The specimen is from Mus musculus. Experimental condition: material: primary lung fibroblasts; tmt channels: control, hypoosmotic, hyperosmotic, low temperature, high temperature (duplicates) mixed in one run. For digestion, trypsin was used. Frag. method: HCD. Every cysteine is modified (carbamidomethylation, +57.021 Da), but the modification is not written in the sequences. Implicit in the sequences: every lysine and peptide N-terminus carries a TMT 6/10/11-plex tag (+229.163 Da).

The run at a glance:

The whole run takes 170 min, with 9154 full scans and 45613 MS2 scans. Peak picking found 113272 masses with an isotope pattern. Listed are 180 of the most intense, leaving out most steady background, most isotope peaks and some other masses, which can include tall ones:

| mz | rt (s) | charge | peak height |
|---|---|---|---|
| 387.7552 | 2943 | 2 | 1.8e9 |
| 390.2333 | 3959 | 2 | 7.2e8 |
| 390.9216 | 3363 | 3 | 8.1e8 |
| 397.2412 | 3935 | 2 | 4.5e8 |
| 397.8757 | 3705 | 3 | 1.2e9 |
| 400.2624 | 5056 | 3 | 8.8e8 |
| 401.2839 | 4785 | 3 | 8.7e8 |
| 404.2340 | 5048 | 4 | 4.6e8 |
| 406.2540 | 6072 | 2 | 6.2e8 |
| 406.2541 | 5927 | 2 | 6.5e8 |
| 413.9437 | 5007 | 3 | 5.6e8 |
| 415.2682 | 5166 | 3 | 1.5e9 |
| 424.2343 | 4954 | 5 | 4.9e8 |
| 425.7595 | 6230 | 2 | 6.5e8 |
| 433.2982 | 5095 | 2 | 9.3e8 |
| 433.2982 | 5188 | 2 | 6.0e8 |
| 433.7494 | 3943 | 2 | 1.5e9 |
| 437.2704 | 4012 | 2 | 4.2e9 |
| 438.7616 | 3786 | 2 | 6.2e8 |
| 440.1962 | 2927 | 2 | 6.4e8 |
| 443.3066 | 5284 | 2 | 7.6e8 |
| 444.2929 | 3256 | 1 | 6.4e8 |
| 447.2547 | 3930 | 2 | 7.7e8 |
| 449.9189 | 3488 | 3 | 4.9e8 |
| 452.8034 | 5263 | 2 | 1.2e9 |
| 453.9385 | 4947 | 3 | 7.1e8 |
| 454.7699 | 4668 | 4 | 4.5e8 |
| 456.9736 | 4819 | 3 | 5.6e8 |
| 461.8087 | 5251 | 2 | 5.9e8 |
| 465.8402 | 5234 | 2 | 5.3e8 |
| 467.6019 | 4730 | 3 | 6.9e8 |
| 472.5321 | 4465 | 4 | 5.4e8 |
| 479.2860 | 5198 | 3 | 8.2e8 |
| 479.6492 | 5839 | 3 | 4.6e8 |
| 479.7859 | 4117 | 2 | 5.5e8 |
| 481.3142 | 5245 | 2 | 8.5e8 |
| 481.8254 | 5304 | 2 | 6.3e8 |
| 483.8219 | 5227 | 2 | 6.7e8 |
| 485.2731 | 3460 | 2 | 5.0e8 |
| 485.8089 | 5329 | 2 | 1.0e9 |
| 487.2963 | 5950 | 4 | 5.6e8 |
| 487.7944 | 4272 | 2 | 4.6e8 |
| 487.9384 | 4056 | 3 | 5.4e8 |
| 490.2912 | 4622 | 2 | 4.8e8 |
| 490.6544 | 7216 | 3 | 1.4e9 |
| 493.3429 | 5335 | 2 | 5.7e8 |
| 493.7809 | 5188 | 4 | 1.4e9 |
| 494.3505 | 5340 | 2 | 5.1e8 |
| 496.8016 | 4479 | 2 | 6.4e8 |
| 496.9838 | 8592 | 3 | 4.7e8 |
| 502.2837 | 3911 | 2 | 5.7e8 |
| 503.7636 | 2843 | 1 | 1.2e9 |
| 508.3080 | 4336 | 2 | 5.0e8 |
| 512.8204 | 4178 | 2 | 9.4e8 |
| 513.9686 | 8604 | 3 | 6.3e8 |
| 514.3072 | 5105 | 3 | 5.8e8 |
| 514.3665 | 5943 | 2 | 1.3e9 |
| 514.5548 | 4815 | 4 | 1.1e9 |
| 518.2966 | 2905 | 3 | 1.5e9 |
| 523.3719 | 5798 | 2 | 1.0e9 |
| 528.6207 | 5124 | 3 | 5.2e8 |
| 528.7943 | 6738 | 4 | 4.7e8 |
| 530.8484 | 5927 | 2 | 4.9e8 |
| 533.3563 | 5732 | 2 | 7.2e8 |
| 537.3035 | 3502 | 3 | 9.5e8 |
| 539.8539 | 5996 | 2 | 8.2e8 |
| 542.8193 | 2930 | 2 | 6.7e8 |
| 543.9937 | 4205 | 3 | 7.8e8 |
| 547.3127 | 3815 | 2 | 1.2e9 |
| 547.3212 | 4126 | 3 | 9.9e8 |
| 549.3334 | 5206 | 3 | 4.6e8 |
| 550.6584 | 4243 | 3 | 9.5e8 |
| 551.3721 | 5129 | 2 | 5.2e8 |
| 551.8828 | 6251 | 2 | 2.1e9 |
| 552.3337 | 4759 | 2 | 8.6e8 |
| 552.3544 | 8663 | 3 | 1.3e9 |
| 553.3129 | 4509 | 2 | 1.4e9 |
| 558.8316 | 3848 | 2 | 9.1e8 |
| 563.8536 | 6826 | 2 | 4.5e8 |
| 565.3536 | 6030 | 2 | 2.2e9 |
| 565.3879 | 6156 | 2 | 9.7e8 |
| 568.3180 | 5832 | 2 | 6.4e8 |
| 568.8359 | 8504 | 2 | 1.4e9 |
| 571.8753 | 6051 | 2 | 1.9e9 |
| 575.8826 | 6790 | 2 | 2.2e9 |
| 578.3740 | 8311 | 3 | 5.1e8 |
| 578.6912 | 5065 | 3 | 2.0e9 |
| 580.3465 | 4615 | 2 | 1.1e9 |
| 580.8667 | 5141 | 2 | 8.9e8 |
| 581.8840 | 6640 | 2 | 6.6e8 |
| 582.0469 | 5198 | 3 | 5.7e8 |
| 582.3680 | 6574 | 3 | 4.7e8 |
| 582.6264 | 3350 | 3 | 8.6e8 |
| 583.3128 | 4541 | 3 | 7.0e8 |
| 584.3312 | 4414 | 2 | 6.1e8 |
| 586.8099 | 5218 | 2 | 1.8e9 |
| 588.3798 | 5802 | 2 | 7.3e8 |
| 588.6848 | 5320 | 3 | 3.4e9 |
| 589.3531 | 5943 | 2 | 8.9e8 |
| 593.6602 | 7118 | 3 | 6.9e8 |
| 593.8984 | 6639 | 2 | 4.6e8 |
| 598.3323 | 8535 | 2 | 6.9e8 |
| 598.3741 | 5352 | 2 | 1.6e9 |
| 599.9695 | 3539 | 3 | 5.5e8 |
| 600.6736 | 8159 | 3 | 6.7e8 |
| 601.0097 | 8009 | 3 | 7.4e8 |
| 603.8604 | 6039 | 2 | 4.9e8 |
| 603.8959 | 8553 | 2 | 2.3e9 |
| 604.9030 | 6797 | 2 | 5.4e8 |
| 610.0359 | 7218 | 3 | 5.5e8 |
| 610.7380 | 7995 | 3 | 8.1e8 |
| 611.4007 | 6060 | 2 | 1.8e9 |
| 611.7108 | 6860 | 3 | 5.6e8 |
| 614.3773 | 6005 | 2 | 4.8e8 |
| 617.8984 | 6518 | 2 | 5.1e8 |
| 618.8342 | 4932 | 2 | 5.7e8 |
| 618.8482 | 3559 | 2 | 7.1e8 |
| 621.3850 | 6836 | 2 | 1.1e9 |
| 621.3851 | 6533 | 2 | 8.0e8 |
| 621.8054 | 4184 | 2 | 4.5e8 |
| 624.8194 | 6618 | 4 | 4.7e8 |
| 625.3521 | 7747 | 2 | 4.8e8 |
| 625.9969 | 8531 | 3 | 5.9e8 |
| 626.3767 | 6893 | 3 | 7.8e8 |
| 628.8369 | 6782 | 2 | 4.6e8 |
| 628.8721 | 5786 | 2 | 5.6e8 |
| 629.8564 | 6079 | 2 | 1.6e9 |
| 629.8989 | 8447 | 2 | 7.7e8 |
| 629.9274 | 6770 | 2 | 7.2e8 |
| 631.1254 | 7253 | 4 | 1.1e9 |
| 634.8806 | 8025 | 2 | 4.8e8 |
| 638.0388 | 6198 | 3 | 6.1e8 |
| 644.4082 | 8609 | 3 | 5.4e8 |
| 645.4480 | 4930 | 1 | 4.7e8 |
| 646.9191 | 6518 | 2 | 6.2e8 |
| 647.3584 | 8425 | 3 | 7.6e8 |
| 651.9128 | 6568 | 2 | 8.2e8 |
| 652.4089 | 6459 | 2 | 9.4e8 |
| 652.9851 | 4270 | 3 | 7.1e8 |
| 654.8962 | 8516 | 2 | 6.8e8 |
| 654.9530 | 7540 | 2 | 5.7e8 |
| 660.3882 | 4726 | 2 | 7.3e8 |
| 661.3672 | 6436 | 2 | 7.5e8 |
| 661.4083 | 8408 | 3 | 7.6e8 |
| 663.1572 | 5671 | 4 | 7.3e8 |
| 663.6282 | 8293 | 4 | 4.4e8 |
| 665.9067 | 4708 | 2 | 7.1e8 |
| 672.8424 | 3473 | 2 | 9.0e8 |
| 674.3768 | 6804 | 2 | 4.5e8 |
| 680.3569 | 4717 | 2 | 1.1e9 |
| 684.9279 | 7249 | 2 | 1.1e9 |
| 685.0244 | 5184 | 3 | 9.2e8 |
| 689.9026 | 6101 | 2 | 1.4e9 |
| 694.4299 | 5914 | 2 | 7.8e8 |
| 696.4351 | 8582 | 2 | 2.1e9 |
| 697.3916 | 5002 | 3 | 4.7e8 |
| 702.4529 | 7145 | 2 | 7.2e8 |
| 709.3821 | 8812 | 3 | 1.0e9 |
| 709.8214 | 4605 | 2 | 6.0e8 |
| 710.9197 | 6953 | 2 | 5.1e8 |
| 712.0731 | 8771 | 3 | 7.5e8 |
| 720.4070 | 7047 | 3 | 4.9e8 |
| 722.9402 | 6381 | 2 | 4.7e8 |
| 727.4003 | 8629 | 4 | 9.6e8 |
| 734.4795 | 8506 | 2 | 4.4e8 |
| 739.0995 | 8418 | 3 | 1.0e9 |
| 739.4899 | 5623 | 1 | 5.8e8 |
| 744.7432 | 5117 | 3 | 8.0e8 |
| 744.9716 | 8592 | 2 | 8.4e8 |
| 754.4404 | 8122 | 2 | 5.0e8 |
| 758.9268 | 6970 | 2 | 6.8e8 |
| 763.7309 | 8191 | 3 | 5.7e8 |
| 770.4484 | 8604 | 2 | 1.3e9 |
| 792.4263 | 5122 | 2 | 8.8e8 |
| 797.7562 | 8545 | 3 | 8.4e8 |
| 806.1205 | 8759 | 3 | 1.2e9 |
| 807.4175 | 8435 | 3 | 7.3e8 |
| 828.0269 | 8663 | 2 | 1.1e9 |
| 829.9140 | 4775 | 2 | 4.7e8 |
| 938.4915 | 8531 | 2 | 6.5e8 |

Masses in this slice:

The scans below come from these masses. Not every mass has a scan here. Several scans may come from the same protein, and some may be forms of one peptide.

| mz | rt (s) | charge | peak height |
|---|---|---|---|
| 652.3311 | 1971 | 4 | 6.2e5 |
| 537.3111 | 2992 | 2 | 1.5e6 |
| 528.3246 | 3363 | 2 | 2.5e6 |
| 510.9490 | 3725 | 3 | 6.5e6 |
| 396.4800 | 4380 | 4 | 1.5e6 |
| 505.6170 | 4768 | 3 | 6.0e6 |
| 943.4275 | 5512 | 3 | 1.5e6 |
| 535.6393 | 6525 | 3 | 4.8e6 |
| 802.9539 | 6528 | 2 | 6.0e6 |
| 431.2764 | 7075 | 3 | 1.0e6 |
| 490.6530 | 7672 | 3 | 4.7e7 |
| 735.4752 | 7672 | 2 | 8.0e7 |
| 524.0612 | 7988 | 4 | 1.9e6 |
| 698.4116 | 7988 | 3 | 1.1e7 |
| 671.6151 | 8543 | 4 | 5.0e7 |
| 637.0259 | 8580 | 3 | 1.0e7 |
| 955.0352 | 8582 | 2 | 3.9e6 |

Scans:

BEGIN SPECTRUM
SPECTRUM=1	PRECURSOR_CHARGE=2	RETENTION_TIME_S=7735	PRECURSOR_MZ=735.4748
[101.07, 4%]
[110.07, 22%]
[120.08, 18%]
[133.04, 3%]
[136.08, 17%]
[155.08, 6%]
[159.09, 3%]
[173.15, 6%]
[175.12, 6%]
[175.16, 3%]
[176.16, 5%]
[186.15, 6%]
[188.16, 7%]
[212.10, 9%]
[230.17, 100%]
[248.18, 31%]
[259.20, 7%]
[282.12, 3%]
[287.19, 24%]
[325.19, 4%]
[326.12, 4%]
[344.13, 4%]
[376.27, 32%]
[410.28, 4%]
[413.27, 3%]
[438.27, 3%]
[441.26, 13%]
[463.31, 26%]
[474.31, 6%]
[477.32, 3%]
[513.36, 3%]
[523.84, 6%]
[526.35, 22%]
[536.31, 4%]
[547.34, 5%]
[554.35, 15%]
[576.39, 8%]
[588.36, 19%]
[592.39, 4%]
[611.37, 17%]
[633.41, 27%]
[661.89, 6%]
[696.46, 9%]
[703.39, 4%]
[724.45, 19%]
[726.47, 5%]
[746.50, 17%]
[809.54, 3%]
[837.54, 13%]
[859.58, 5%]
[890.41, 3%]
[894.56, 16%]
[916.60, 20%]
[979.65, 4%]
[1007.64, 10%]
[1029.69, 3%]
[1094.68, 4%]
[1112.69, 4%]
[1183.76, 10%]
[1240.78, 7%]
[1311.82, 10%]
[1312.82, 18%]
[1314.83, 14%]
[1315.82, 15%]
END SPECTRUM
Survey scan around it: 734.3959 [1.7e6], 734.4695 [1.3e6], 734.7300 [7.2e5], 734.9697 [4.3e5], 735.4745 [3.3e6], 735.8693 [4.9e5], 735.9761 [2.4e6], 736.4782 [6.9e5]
Putative peptide: GPGIGLLGISK (99%)
Source protein: Acyl-coenzyme A thioesterase 2, mitochondrial (Acot2, Q9QYR9) (or a close relative)
Identified fragments:
mz,ion
155.08,internal-PG
230.17,tag ion
259.20,a1
287.19,b1
325.19,internal-PGIG
376.27,y1
413.27,a3
438.27,internal-PGIGL
441.26,b3
463.31,y2
526.35,a4
554.35,b4
576.39,y3
592.39,y10²⁺
611.37,b5
633.41,y4
696.46,a6
724.45,b6
726.47,precursor-H2O²⁺
746.50,y5
809.54,a7
837.54,b7
859.58,y6
894.56,b8
916.60,y7
979.65,a9
1007.64,b9
1029.69,y8
1094.68,b10
1183.76,y10

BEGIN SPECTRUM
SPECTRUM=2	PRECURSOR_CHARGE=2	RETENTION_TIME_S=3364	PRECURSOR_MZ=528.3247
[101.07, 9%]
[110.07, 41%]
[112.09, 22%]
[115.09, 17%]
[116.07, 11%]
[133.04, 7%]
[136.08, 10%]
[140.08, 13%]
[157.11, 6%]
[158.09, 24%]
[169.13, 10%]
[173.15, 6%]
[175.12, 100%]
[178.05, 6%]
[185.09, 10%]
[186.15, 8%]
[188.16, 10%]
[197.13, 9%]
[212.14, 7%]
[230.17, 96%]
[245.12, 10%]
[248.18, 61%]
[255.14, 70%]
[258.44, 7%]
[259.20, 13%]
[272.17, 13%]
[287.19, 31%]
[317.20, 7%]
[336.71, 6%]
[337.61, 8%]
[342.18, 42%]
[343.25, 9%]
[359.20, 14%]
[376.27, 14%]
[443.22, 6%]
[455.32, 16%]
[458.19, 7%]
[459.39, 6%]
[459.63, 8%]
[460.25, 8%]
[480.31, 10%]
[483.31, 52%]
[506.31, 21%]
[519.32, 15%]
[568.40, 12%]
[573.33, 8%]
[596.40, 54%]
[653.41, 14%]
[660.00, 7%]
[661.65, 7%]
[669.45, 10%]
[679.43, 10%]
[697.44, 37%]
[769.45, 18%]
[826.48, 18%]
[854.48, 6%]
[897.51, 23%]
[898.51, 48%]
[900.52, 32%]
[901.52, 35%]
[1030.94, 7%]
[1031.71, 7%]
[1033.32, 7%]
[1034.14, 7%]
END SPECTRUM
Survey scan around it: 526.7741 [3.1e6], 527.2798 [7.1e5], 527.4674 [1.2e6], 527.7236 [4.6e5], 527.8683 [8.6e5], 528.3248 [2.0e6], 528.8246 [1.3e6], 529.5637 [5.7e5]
Putative peptide: GPVLTPSR (99%)
Source protein: Protein FAM110A (Fam110a, Q8R184)
Identified fragments:
mz,ion
112.09,immonium R-NH3
157.11,y1-H2O
158.09,y1-NH3
175.12,y1
230.17,tag ion
245.12,y2-NH3
259.20,a1
287.19,b1
336.71,y6²⁺
342.18,y3-NH3
359.20,y3
443.22,y4-NH3
455.32,a3
460.25,y4
483.31,b3
519.32,precursor-H2O²⁺
568.40,a4
573.33,y5
596.40,b4
669.45,a5
679.43,b5-H2O
697.44,b5
769.45,y7

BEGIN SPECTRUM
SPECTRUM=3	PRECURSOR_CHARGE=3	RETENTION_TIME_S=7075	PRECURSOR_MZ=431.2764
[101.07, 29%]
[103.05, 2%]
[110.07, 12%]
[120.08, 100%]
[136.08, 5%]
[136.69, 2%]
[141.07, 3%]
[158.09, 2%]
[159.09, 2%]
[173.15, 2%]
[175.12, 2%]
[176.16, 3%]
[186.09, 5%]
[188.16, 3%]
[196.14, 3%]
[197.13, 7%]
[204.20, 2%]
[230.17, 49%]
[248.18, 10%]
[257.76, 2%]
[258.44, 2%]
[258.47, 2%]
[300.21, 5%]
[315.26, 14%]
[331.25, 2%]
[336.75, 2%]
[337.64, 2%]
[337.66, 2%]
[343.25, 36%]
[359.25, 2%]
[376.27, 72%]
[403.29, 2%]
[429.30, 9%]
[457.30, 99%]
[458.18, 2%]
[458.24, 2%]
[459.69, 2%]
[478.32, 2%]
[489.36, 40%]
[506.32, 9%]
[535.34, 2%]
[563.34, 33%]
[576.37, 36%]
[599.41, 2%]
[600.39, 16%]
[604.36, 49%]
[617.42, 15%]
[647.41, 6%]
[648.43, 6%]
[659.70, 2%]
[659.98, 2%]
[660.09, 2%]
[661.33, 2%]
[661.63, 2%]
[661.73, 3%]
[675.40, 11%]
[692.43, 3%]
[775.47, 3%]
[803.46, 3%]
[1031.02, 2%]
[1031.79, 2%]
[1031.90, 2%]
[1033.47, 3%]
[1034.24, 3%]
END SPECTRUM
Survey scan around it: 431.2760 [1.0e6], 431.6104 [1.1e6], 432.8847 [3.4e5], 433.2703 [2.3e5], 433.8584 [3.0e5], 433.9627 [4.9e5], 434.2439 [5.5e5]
Putative peptide: LNFAQLK (98%)
Source protein: Medium-chain acyl-CoA ligase ACSF2, mitochondrial (Acsf2, Q8VCW8)
Identified fragments:
mz,ion
101.07,immonium Q
120.08,immonium F
230.17,tag ion
315.26,a1
343.25,b1
359.25,y1-NH3
376.27,y1
429.30,a2
457.30,b2
489.36,y2
576.37,a3
599.41,y3-H2O
600.39,y3-NH3
604.36,b3
617.42,y3
647.41,a4
675.40,b4
775.47,a5
803.46,b5

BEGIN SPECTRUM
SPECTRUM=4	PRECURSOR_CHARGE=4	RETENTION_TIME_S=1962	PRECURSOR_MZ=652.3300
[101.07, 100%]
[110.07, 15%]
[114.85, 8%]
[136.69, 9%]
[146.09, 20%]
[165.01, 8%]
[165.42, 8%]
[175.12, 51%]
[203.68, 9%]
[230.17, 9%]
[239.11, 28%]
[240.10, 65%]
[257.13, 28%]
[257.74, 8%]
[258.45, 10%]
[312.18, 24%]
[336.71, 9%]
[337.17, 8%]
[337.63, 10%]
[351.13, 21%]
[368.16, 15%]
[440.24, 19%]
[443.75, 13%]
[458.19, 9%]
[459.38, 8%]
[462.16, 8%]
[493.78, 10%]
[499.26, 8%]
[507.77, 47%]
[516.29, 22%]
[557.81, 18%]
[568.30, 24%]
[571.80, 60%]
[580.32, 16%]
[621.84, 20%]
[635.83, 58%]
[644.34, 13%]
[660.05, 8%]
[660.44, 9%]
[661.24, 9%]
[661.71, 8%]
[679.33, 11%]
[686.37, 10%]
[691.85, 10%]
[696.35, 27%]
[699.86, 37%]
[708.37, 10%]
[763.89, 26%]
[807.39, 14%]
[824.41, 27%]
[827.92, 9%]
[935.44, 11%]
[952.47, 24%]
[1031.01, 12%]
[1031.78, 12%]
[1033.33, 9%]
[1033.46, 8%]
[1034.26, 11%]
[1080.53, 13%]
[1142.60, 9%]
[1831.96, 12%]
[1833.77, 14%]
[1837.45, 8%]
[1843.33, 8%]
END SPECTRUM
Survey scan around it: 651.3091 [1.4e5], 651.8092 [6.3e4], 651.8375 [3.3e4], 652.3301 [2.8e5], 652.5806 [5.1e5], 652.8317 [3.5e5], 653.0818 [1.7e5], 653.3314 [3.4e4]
Putative peptide: LREEEQQQQQQQQQQQHR (99%)
Source protein: Inner nuclear membrane protein Man1 (Lemd3, Q9WU40)
Identified fragments:
mz,ion
101.07,immonium Q
110.07,immonium H
175.12,y1
230.17,tag ion
257.13,internal-QQ
312.18,y2
440.24,y3
443.75,b5²⁺
499.26,b6-NH3²⁺
507.77,b6²⁺
568.30,y4
571.80,b7²⁺
635.83,b8²⁺
679.33,y5-NH3
696.35,y5
699.86,b9²⁺
763.89,b10²⁺
807.39,y6-NH3
824.41,y6
827.92,b11²⁺
935.44,y7-NH3
952.47,y7
1080.53,y8
1142.60,b7

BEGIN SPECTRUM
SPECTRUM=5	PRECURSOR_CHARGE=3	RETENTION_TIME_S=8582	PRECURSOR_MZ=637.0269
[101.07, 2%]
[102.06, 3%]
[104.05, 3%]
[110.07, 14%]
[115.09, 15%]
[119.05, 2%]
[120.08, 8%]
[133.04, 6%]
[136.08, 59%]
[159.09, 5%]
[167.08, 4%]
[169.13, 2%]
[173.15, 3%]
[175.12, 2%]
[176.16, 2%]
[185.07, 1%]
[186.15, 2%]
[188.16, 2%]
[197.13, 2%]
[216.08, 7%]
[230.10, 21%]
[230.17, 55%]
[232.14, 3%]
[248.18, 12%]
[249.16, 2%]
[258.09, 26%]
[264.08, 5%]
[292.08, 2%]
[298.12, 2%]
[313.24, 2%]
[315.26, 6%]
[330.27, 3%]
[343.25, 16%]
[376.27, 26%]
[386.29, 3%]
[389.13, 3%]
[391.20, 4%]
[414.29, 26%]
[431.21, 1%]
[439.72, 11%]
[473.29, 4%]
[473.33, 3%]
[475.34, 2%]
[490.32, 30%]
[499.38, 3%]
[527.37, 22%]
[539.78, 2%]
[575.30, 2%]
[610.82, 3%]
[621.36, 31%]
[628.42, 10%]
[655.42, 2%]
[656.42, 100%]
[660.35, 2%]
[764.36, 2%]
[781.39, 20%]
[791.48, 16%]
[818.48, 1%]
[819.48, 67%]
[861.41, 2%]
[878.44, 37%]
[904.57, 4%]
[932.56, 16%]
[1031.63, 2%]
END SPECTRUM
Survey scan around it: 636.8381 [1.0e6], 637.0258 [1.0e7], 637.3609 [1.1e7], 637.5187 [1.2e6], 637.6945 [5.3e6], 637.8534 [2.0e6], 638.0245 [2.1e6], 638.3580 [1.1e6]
Putative peptide: LALEYIVPCMNK (99%)
Source protein: Egl nine homolog 1 (Egln1, Q91YE3)
Identified fragments:
mz,ion
102.06,immonium E
104.05,immonium M
133.04,immonium C(cam)
136.08,immonium Y
169.13,internal-VP-CO
197.13,internal-VP
230.10,internal-PC-CO
230.17,tag ion
258.09,internal-PC
264.08,internal-CM-CO
292.08,internal-CM
315.26,a1
343.25,b1
376.27,y1
386.29,a2
389.13,internal-PCM
391.20,y4²⁺
414.29,b2
431.21,y5-NH3²⁺
439.72,y5²⁺
473.29,y2-NH3
490.32,y2
499.38,a3
527.37,b3
621.36,y3
628.42,a4
656.42,b4
764.36,y4-NH3
781.39,y4
791.48,a5
819.48,b5
861.41,y5-NH3
878.44,y5
904.57,a6
932.56,b6
1031.63,b7

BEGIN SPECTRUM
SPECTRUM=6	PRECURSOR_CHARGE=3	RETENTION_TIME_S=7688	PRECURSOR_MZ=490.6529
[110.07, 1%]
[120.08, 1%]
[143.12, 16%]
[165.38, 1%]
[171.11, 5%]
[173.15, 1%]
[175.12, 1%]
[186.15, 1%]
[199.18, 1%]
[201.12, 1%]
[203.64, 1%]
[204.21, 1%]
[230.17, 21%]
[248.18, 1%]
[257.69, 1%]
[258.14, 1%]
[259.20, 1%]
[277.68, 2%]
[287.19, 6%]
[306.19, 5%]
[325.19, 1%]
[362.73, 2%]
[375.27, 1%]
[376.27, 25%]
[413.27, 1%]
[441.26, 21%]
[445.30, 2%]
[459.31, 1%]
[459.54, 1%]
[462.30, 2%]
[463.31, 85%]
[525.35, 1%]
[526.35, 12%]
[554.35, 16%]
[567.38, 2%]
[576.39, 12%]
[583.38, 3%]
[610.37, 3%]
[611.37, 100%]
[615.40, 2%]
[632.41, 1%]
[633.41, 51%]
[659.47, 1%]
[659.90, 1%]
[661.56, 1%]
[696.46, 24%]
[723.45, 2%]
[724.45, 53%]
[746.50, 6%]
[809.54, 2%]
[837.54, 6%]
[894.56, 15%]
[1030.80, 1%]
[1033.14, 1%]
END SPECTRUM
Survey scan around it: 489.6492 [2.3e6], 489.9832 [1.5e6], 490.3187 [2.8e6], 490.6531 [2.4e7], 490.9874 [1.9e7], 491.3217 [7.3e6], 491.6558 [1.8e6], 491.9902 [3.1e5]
Same neutral mass as scan 1, at another charge. Shared peaks include scan 1's b6, b7, b8, y1, y2, y3, y4 and y5.
Putative peptide: GPGIGLLGISK (99%)
Source protein: Acyl-coenzyme A thioesterase 2, mitochondrial (Acot2, Q9QYR9) (or a close relative)
Identified fragments:
mz,ion
143.12,internal-GI-CO
171.11,internal-GI
201.12,internal-IS
230.17,tag ion
258.14,internal-GIS
259.20,a1
287.19,b1
325.19,internal-PGIG
376.27,y1
413.27,a3
441.26,b3
445.30,y2-H2O
463.31,y2
526.35,a4
554.35,b4
576.39,y3
583.38,y10-H2O²⁺
611.37,b5
615.40,y4-H2O
633.41,y4
696.46,a6
724.45,b6
746.50,y5
809.54,a7
837.54,b7
894.56,b8

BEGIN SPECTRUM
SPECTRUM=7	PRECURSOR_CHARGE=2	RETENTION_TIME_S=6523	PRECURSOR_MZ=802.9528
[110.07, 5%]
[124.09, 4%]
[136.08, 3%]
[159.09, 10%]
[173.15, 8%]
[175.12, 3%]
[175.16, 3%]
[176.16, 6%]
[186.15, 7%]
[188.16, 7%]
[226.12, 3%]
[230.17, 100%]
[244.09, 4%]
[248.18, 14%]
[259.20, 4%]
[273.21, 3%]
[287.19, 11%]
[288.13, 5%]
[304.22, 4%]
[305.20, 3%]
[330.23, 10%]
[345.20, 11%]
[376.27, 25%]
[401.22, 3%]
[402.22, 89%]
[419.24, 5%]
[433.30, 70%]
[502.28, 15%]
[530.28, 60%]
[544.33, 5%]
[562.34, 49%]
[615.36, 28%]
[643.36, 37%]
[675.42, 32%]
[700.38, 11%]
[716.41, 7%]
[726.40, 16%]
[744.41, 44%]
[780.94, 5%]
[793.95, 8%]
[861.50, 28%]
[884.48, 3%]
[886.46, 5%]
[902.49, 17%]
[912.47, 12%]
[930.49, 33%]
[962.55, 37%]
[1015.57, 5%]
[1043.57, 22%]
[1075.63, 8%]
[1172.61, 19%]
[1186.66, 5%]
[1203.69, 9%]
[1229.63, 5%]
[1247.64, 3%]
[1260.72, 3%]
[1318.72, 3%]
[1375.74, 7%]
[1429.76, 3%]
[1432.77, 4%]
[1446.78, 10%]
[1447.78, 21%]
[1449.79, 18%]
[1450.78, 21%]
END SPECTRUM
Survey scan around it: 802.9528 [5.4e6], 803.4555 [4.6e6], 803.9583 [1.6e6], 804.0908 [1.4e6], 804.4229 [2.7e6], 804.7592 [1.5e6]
Putative peptide: GDQITWIEGK (99%)
Source protein: Egl nine homolog 1 (Egln1, Q91YE3)
Identified fragments:
mz,ion
159.09,immonium W
230.17,tag ion
244.09,internal-DQ
259.20,a1
287.19,b1
288.13,internal-TW
376.27,y1
401.22,internal-ITW
402.22,b2
433.30,y2
502.28,a3
530.28,b3
544.33,y3-H2O
562.34,y3
615.36,a4
643.36,b4
675.42,y4
716.41,a5
726.40,b5-H2O
744.41,b5
793.95,precursor-H2O²⁺
861.50,y5
902.49,a6
912.47,b6-H2O
930.49,b6
962.55,y6
1015.57,a7
1043.57,b7
1075.63,y7
1172.61,b8
1186.66,y8-NH3
1203.69,y8
1229.63,b9
1318.72,y9

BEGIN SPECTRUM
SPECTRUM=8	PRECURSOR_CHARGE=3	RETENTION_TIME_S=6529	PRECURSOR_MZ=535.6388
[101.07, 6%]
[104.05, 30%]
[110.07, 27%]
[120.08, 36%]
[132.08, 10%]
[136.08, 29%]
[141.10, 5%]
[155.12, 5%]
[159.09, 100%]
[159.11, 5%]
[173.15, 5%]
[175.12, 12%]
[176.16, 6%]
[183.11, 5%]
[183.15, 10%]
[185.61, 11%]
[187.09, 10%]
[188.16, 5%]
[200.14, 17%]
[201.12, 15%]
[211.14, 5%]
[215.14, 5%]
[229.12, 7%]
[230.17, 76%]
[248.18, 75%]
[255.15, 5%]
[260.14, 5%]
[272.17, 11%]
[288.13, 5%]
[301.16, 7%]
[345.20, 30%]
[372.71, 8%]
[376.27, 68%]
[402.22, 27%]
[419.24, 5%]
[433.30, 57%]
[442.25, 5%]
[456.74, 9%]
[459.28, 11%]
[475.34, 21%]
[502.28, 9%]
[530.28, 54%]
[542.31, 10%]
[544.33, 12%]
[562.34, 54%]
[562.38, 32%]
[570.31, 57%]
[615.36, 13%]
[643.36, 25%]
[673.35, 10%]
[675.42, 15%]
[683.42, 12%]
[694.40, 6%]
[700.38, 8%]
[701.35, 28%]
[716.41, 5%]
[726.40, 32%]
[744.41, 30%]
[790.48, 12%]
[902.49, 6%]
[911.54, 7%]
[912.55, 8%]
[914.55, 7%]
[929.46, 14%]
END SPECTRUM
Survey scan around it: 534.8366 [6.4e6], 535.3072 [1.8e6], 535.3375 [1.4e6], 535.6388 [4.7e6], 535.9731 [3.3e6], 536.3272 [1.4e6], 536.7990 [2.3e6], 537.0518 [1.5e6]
The same neutral mass as scan 7, at another charge and at about the same time. The peaks in common include scan 7's b2, b3, b4, b5, y1, y2, y3 and y4.
Putative peptide: GDQITWIEGK (99%)
Source protein: Egl nine homolog 1 (Egln1, Q91YE3)
Identified fragments:
mz,ion
101.07,immonium Q
159.09,immonium W
230.17,tag ion
376.27,y1
402.22,b2
433.30,y2
502.28,a3
530.28,b3
544.33,y3-H2O
562.34,y3
615.36,a4
643.36,b4
675.42,y4
716.41,a5
726.40,b5-H2O
744.41,b5

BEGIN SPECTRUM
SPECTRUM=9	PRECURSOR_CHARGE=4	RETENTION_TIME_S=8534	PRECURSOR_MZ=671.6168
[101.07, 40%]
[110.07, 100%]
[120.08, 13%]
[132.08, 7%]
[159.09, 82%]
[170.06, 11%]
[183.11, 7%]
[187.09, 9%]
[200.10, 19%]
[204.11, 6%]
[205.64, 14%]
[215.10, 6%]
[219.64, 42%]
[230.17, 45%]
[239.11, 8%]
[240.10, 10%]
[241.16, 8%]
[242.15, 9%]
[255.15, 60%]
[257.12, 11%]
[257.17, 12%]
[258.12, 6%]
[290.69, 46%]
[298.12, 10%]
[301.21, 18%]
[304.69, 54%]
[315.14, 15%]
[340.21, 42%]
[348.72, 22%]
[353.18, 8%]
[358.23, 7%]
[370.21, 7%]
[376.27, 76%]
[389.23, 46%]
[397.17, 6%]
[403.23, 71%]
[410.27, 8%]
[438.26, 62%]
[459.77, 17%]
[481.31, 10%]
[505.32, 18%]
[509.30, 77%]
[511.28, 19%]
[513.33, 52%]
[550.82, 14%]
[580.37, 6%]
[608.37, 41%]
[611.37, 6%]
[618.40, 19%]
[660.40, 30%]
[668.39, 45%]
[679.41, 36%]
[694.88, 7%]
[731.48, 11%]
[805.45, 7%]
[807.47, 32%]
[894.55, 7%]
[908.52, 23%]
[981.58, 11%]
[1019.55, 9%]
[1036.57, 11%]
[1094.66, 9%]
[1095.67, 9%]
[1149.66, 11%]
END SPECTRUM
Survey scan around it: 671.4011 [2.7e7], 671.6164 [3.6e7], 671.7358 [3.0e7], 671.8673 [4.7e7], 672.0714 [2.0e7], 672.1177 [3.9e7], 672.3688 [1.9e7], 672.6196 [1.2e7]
Putative peptide: AHAVAQVDAWQQLQTFFHK (99%)
Source protein: Acyl-coenzyme A thioesterase 2, mitochondrial (Acot2, Q9QYR9)
Identified fragments:
mz,ion
101.07,immonium Q
110.07,immonium H
120.08,immonium F
159.09,immonium W
200.10,internal-AQ
215.10,internal-VD
219.64,b2²⁺
230.17,tag ion
242.15,internal-QL
255.15,b3²⁺
257.12,internal-QQ
257.17,y2²⁺
258.12,internal-AW
301.21,b1
304.69,b4²⁺
315.14,internal-WQ
340.21,b5²⁺
370.21,internal-QQL
376.27,y1
410.27,a2
438.26,b2
481.31,a3
509.30,b3
511.28,b8²⁺
513.33,y2
580.37,a4
608.37,b4
660.40,y3
679.41,b5
807.47,b6
908.52,y5
1019.55,y6-NH3
1036.57,y6
1149.66,y7
Likely interfering peptide: GAPVGGHILSYLLEK, 3+, precursor 671.40. Ions: b2 358.23, y2 505.32, b5 611.37, y3 618.40, b6 668.39, y4 731.48, b7 805.45, y5 894.55, y6 981.58, y7 1094.66

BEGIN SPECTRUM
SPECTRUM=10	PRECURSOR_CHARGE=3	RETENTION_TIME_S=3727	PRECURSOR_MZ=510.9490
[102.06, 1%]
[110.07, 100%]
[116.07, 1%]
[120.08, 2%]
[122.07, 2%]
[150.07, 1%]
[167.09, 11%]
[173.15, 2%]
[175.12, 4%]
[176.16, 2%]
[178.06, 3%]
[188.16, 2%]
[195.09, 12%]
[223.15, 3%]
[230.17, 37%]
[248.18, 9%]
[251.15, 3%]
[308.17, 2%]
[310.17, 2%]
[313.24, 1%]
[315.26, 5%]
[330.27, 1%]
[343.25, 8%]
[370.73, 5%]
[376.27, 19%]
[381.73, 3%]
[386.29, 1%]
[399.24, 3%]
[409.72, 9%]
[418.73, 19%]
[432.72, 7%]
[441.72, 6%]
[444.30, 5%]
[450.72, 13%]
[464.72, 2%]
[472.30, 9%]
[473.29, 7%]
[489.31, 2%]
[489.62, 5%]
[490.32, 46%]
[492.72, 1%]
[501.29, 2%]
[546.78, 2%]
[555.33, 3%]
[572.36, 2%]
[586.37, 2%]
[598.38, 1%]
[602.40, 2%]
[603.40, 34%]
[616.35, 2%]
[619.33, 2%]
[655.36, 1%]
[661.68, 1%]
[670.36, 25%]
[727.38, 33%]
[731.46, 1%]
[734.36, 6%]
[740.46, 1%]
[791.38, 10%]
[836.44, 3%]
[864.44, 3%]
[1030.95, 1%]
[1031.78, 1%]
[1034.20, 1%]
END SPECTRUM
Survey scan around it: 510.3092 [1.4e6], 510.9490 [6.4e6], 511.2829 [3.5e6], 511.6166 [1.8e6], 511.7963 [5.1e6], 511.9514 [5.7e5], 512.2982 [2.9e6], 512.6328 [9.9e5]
Putative peptide: LEM(ox)DGHLNK (99%)
Source protein: 45 kDa calcium-binding protein (Sdf4, Q61112)
Identified fragments:
mz,ion
102.06,immonium E
110.07,immonium H
167.09,internal-GH-CO
195.09,internal-GH
223.15,internal-HL-CO
230.17,tag ion
251.15,internal-HL
308.17,internal-GHL
315.26,a1
343.25,b1
370.73,y4²⁺
376.27,y1
399.24,y5²⁺
444.30,a2
464.72,b6²⁺
472.30,b2
473.29,y2-NH3
489.62,precursor-CH4SO³⁺
490.32,y2
555.33,b3-CH4SO
586.37,y3-NH3
603.40,y3
619.33,b3
670.36,b4-CH4SO
727.38,b5-CH4SO
734.36,b4
740.46,y4
791.38,b5
864.44,b6-CH4SO

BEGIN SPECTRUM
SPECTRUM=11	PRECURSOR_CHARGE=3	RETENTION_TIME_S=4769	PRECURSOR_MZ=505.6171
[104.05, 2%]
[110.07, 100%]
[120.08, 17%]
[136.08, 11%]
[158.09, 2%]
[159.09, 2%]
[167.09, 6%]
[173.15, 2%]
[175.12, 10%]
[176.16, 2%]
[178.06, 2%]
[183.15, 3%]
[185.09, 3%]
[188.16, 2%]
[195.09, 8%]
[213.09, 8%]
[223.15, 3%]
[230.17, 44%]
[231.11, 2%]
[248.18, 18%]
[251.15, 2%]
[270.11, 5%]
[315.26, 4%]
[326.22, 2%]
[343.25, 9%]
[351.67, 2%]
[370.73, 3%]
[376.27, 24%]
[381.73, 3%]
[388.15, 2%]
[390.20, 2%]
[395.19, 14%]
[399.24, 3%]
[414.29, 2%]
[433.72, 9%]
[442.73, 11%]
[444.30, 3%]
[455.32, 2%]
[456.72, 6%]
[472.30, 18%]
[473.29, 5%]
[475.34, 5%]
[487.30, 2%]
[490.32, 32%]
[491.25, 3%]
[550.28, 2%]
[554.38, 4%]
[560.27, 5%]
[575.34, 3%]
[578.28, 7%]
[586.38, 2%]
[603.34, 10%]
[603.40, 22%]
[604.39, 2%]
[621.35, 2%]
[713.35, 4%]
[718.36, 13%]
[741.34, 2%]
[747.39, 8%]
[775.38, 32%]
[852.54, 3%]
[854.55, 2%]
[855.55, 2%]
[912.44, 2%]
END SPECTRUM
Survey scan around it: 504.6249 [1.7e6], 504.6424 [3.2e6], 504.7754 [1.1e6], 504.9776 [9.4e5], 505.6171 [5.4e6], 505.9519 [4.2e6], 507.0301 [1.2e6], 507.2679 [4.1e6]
Relative to scan 10, this peptide measures about 16.00 Da lighter. Recurring here: that scan's b1, b2, y1, y2, y3, y4²⁺ and y5²⁺. Shifted by that mass, divided by the ion's charge: scan 10's b3 to 603.34, b4 to 718.36, b5 to 775.38, b6²⁺ to 456.72.
Putative peptide: LEMDGHLNK (99%)
Source protein: 45 kDa calcium-binding protein (Sdf4, Q61112)
Identified fragments:
mz,ion
104.05,immonium M
110.07,immonium H
167.09,internal-GH-CO
195.09,internal-GH
223.15,internal-HL-CO
230.17,tag ion
251.15,internal-HL
315.26,a1
343.25,b1
370.73,y4²⁺
376.27,y1
399.24,y5²⁺
444.30,a2
456.72,b6²⁺
472.30,b2
473.29,y2-NH3
490.32,y2
575.34,a3
586.38,y3-NH3
603.34,b3
603.40,y3
718.36,b4
747.39,a5
775.38,b5
912.44,b6

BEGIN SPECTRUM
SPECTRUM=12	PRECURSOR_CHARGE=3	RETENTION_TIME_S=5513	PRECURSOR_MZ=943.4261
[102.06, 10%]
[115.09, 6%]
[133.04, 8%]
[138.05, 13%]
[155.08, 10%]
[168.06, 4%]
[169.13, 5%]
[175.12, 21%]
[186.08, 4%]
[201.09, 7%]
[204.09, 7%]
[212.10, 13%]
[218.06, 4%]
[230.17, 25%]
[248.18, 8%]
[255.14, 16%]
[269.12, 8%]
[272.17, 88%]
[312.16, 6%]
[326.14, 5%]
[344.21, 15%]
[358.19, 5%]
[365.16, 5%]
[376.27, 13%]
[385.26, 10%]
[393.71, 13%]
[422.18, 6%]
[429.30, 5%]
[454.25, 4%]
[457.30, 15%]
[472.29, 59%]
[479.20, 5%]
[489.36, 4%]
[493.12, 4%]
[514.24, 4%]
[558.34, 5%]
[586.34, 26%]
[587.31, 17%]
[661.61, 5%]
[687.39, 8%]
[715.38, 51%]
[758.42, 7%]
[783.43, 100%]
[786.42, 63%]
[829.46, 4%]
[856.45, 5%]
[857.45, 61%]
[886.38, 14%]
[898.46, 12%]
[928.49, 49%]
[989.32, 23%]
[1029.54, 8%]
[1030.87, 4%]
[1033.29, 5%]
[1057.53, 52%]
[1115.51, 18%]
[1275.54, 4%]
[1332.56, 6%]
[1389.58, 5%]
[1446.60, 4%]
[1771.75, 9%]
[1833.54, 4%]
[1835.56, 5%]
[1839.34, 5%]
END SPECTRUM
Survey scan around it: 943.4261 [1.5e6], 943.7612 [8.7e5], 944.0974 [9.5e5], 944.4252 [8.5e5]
Putative peptide: NLEEAAAEPGGGGGGGCGCDPVDSIPR (99%)
Source protein: Inner nuclear membrane protein Man1 (Lemd3, Q9WU40)
Identified fragments:
mz,ion
102.06,immonium E
133.04,immonium C(cam)
155.08,internal-PG
175.12,y1
201.09,internal-EA
212.10,internal-PGG
218.06,internal-GC
230.17,tag ion
255.14,y2-NH3
269.12,internal-PGGG
272.17,y2
312.16,internal-DPV
326.14,internal-PGGGG
344.21,b1
385.26,y3
429.30,a2
457.30,b2
472.29,y4
493.12,internal-CGCD
558.34,a3
586.34,b3
587.31,y5
687.39,a4
715.38,b4
758.42,a5
783.43,y7
786.42,b5
829.46,a6
857.45,b6
886.38,y19²⁺
898.46,y8
928.49,b7
1029.54,a8
1057.53,b8
1115.51,y10
1275.54,y11
1332.56,y12
1389.58,y13
1446.60,y14
1771.75,y19

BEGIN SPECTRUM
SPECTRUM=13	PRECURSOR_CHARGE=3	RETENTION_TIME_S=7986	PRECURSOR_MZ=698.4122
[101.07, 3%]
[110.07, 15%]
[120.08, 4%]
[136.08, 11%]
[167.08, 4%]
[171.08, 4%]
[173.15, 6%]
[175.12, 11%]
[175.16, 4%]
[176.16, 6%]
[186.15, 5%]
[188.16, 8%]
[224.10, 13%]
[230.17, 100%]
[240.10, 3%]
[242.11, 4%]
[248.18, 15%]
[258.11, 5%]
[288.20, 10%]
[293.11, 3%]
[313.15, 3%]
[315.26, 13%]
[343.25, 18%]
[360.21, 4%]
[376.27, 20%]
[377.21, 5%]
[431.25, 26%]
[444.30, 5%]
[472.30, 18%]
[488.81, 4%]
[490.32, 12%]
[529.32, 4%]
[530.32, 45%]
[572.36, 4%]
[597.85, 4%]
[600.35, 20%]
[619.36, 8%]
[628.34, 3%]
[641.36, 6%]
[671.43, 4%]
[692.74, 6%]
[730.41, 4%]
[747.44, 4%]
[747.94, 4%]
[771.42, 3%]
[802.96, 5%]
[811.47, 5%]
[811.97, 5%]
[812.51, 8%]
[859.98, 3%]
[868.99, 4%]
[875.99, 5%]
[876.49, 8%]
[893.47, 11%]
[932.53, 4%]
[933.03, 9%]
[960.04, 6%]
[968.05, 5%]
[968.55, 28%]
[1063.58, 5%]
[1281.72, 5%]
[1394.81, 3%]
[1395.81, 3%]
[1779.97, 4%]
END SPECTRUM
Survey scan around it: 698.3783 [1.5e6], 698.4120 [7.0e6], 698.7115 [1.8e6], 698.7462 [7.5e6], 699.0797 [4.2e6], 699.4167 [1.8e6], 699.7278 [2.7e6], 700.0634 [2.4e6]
Putative peptide: LEQVLSSMKENK (99%)
Source protein: Isocitrate dehydrogenase [NAD] subunit, mitochondrial (Idh3b, Q91VA7)
Identified fragments:
mz,ion
101.07,immonium Q
230.17,tag ion
315.26,a1
343.25,b1
376.27,y1
444.30,a2
472.30,b2
488.81,y4²⁺
490.32,y2
572.36,a3
597.85,y6²⁺
600.35,b3
619.36,y3
641.36,y7²⁺
692.74,precursor-NH3³⁺
747.44,y9²⁺
747.94,y9²⁺+i
802.96,y10-NH3²⁺
811.47,y10²⁺
811.97,y10²⁺+i
812.51,b5
875.99,y11²⁺
876.49,y11²⁺+i
968.55,b7-H2O
1281.72,y7
1394.81,y8
1395.81,y8+i

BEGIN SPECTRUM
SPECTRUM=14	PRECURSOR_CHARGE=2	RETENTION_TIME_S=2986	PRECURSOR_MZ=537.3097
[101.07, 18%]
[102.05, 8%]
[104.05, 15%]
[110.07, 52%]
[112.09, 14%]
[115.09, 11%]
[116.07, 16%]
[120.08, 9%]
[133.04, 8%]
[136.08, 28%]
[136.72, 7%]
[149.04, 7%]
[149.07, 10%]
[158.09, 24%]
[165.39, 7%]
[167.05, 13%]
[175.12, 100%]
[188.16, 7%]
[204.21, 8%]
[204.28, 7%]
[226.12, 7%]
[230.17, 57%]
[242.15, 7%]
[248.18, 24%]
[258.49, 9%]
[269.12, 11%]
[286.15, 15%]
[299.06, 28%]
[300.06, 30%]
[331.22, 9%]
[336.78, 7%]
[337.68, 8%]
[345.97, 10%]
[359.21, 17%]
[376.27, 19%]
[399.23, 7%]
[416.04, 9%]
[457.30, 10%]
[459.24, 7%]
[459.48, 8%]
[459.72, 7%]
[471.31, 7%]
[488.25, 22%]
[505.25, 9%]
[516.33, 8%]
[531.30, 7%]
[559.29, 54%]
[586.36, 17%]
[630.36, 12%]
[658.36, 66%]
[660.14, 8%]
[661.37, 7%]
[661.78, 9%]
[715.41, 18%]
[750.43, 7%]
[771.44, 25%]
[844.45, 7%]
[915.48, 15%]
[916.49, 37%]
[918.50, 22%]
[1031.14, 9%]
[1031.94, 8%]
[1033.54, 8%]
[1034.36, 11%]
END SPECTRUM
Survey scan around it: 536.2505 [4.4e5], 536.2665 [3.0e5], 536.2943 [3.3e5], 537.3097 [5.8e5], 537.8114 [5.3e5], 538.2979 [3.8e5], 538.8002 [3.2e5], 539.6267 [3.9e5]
Putative peptide: EEAVLQR (98%)
Source protein: Polyphosphoinositide phosphatase (Fig4, Q91WF7) (or a close relative)
Identified fragments:
mz,ion
101.07,immonium Q
102.05,immonium E
112.09,immonium R-NH3
158.09,y1-NH3
175.12,y1
230.17,tag ion
286.15,y2-NH3
331.22,a1
359.21,b1
399.23,y3-NH3
488.25,b2
531.30,a3
559.29,b3
586.36,y5
630.36,a4
658.36,b4
715.41,y6
771.44,b5

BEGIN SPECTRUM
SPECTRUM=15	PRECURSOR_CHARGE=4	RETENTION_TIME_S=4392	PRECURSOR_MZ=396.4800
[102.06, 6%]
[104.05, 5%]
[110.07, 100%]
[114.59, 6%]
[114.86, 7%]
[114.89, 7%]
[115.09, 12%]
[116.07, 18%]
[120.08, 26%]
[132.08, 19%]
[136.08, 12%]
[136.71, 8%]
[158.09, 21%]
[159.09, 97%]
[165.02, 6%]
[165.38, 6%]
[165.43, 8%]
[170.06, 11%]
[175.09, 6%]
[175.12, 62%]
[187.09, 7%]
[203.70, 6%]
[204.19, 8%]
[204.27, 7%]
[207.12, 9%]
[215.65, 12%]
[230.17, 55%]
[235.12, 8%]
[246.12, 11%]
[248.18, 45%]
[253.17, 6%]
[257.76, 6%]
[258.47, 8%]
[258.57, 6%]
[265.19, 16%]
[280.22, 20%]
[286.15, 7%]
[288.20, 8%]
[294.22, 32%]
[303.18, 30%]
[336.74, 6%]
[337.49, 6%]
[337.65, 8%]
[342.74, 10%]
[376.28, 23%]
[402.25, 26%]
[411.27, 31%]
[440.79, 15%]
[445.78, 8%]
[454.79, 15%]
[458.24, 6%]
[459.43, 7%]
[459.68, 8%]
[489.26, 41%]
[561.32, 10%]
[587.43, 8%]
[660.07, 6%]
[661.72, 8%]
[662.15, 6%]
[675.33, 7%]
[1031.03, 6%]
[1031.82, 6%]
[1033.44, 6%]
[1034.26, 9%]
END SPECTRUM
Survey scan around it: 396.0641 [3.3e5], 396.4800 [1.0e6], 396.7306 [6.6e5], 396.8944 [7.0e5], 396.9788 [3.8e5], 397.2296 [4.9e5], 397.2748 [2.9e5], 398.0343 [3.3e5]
Putative peptide: KPHSWWGAR (99%)
Source protein: Inner nuclear membrane protein Man1 (Lemd3, Q9WU40)
Identified fragments:
mz,ion
110.07,immonium H
158.09,y1-NH3
159.09,immonium W
175.12,y1
207.12,internal-PH-CO
230.17,tag ion
235.12,internal-PH
286.15,y3-NH3
294.22,b1²⁺
303.18,y3
342.74,b2²⁺
411.27,b3²⁺
445.78,b4-H2O²⁺
454.79,b4²⁺
489.26,y4
587.43,b1
675.33,y5

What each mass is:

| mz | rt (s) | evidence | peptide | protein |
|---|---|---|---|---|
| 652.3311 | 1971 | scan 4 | LREEEQQQQQQQQQQQHR | Lemd3 |
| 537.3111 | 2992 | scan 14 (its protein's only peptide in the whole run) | EEAVLQR | Fig4 (or a close relative) (rests on one peptide) |
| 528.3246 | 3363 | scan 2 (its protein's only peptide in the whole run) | GPVLTPSR | Fam110a (rests on one peptide) |
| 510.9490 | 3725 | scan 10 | LEM(ox)DGHLNK | Sdf4 |
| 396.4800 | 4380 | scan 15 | KPHSWWGAR | Lemd3 |
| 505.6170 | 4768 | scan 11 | LEMDGHLNK | Sdf4 |
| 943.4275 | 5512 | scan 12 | NLEEAAAEPGGGGGGGCGCDPVDSIPR | Lemd3 |
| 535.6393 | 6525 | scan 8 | GDQITWIEGK | Egln1 |
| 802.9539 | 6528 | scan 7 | GDQITWIEGK | Egln1 |
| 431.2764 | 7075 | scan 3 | LNFAQLK | Acsf2 |
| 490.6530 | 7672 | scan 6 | GPGIGLLGISK | Acot2 (or a close relative) |
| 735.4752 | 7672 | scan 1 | GPGIGLLGISK | Acot2 (or a close relative) |
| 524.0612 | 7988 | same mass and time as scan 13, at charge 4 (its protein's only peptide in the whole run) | LEQVLSSMKENK | Idh3b (rests on one peptide) |
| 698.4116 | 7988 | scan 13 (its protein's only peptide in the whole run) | LEQVLSSMKENK | Idh3b (rests on one peptide) |
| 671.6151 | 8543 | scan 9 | AHAVAQVDAWQQLQTFFHK | Acot2 |
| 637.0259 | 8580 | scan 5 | LALEYIVPCMNK | Egln1 |
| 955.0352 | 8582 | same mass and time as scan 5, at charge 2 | LALEYIVPCMNK | Egln1 |

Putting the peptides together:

- Scans 1, 6 and 9: 2 peptides of Acyl-coenzyme A thioesterase 2, mitochondrial (Acot2, Q9QYR9). These scans cover residues 264-274 and 429-447 of its 453 residues. 1 of the peptides could also come from a close relative.
- Scans 4, 12 and 15: 3 peptides of Inner nuclear membrane protein Man1 (Lemd3, Q9WU40). These scans cover residues 47-64, 192-200 and 340-366 of its 921 residues.
- Scans 5, 7 and 8: 2 peptides of Egl nine homolog 1 (Egln1, Q91YE3). These scans cover residues 170-181 and 230-239 of its 400 residues.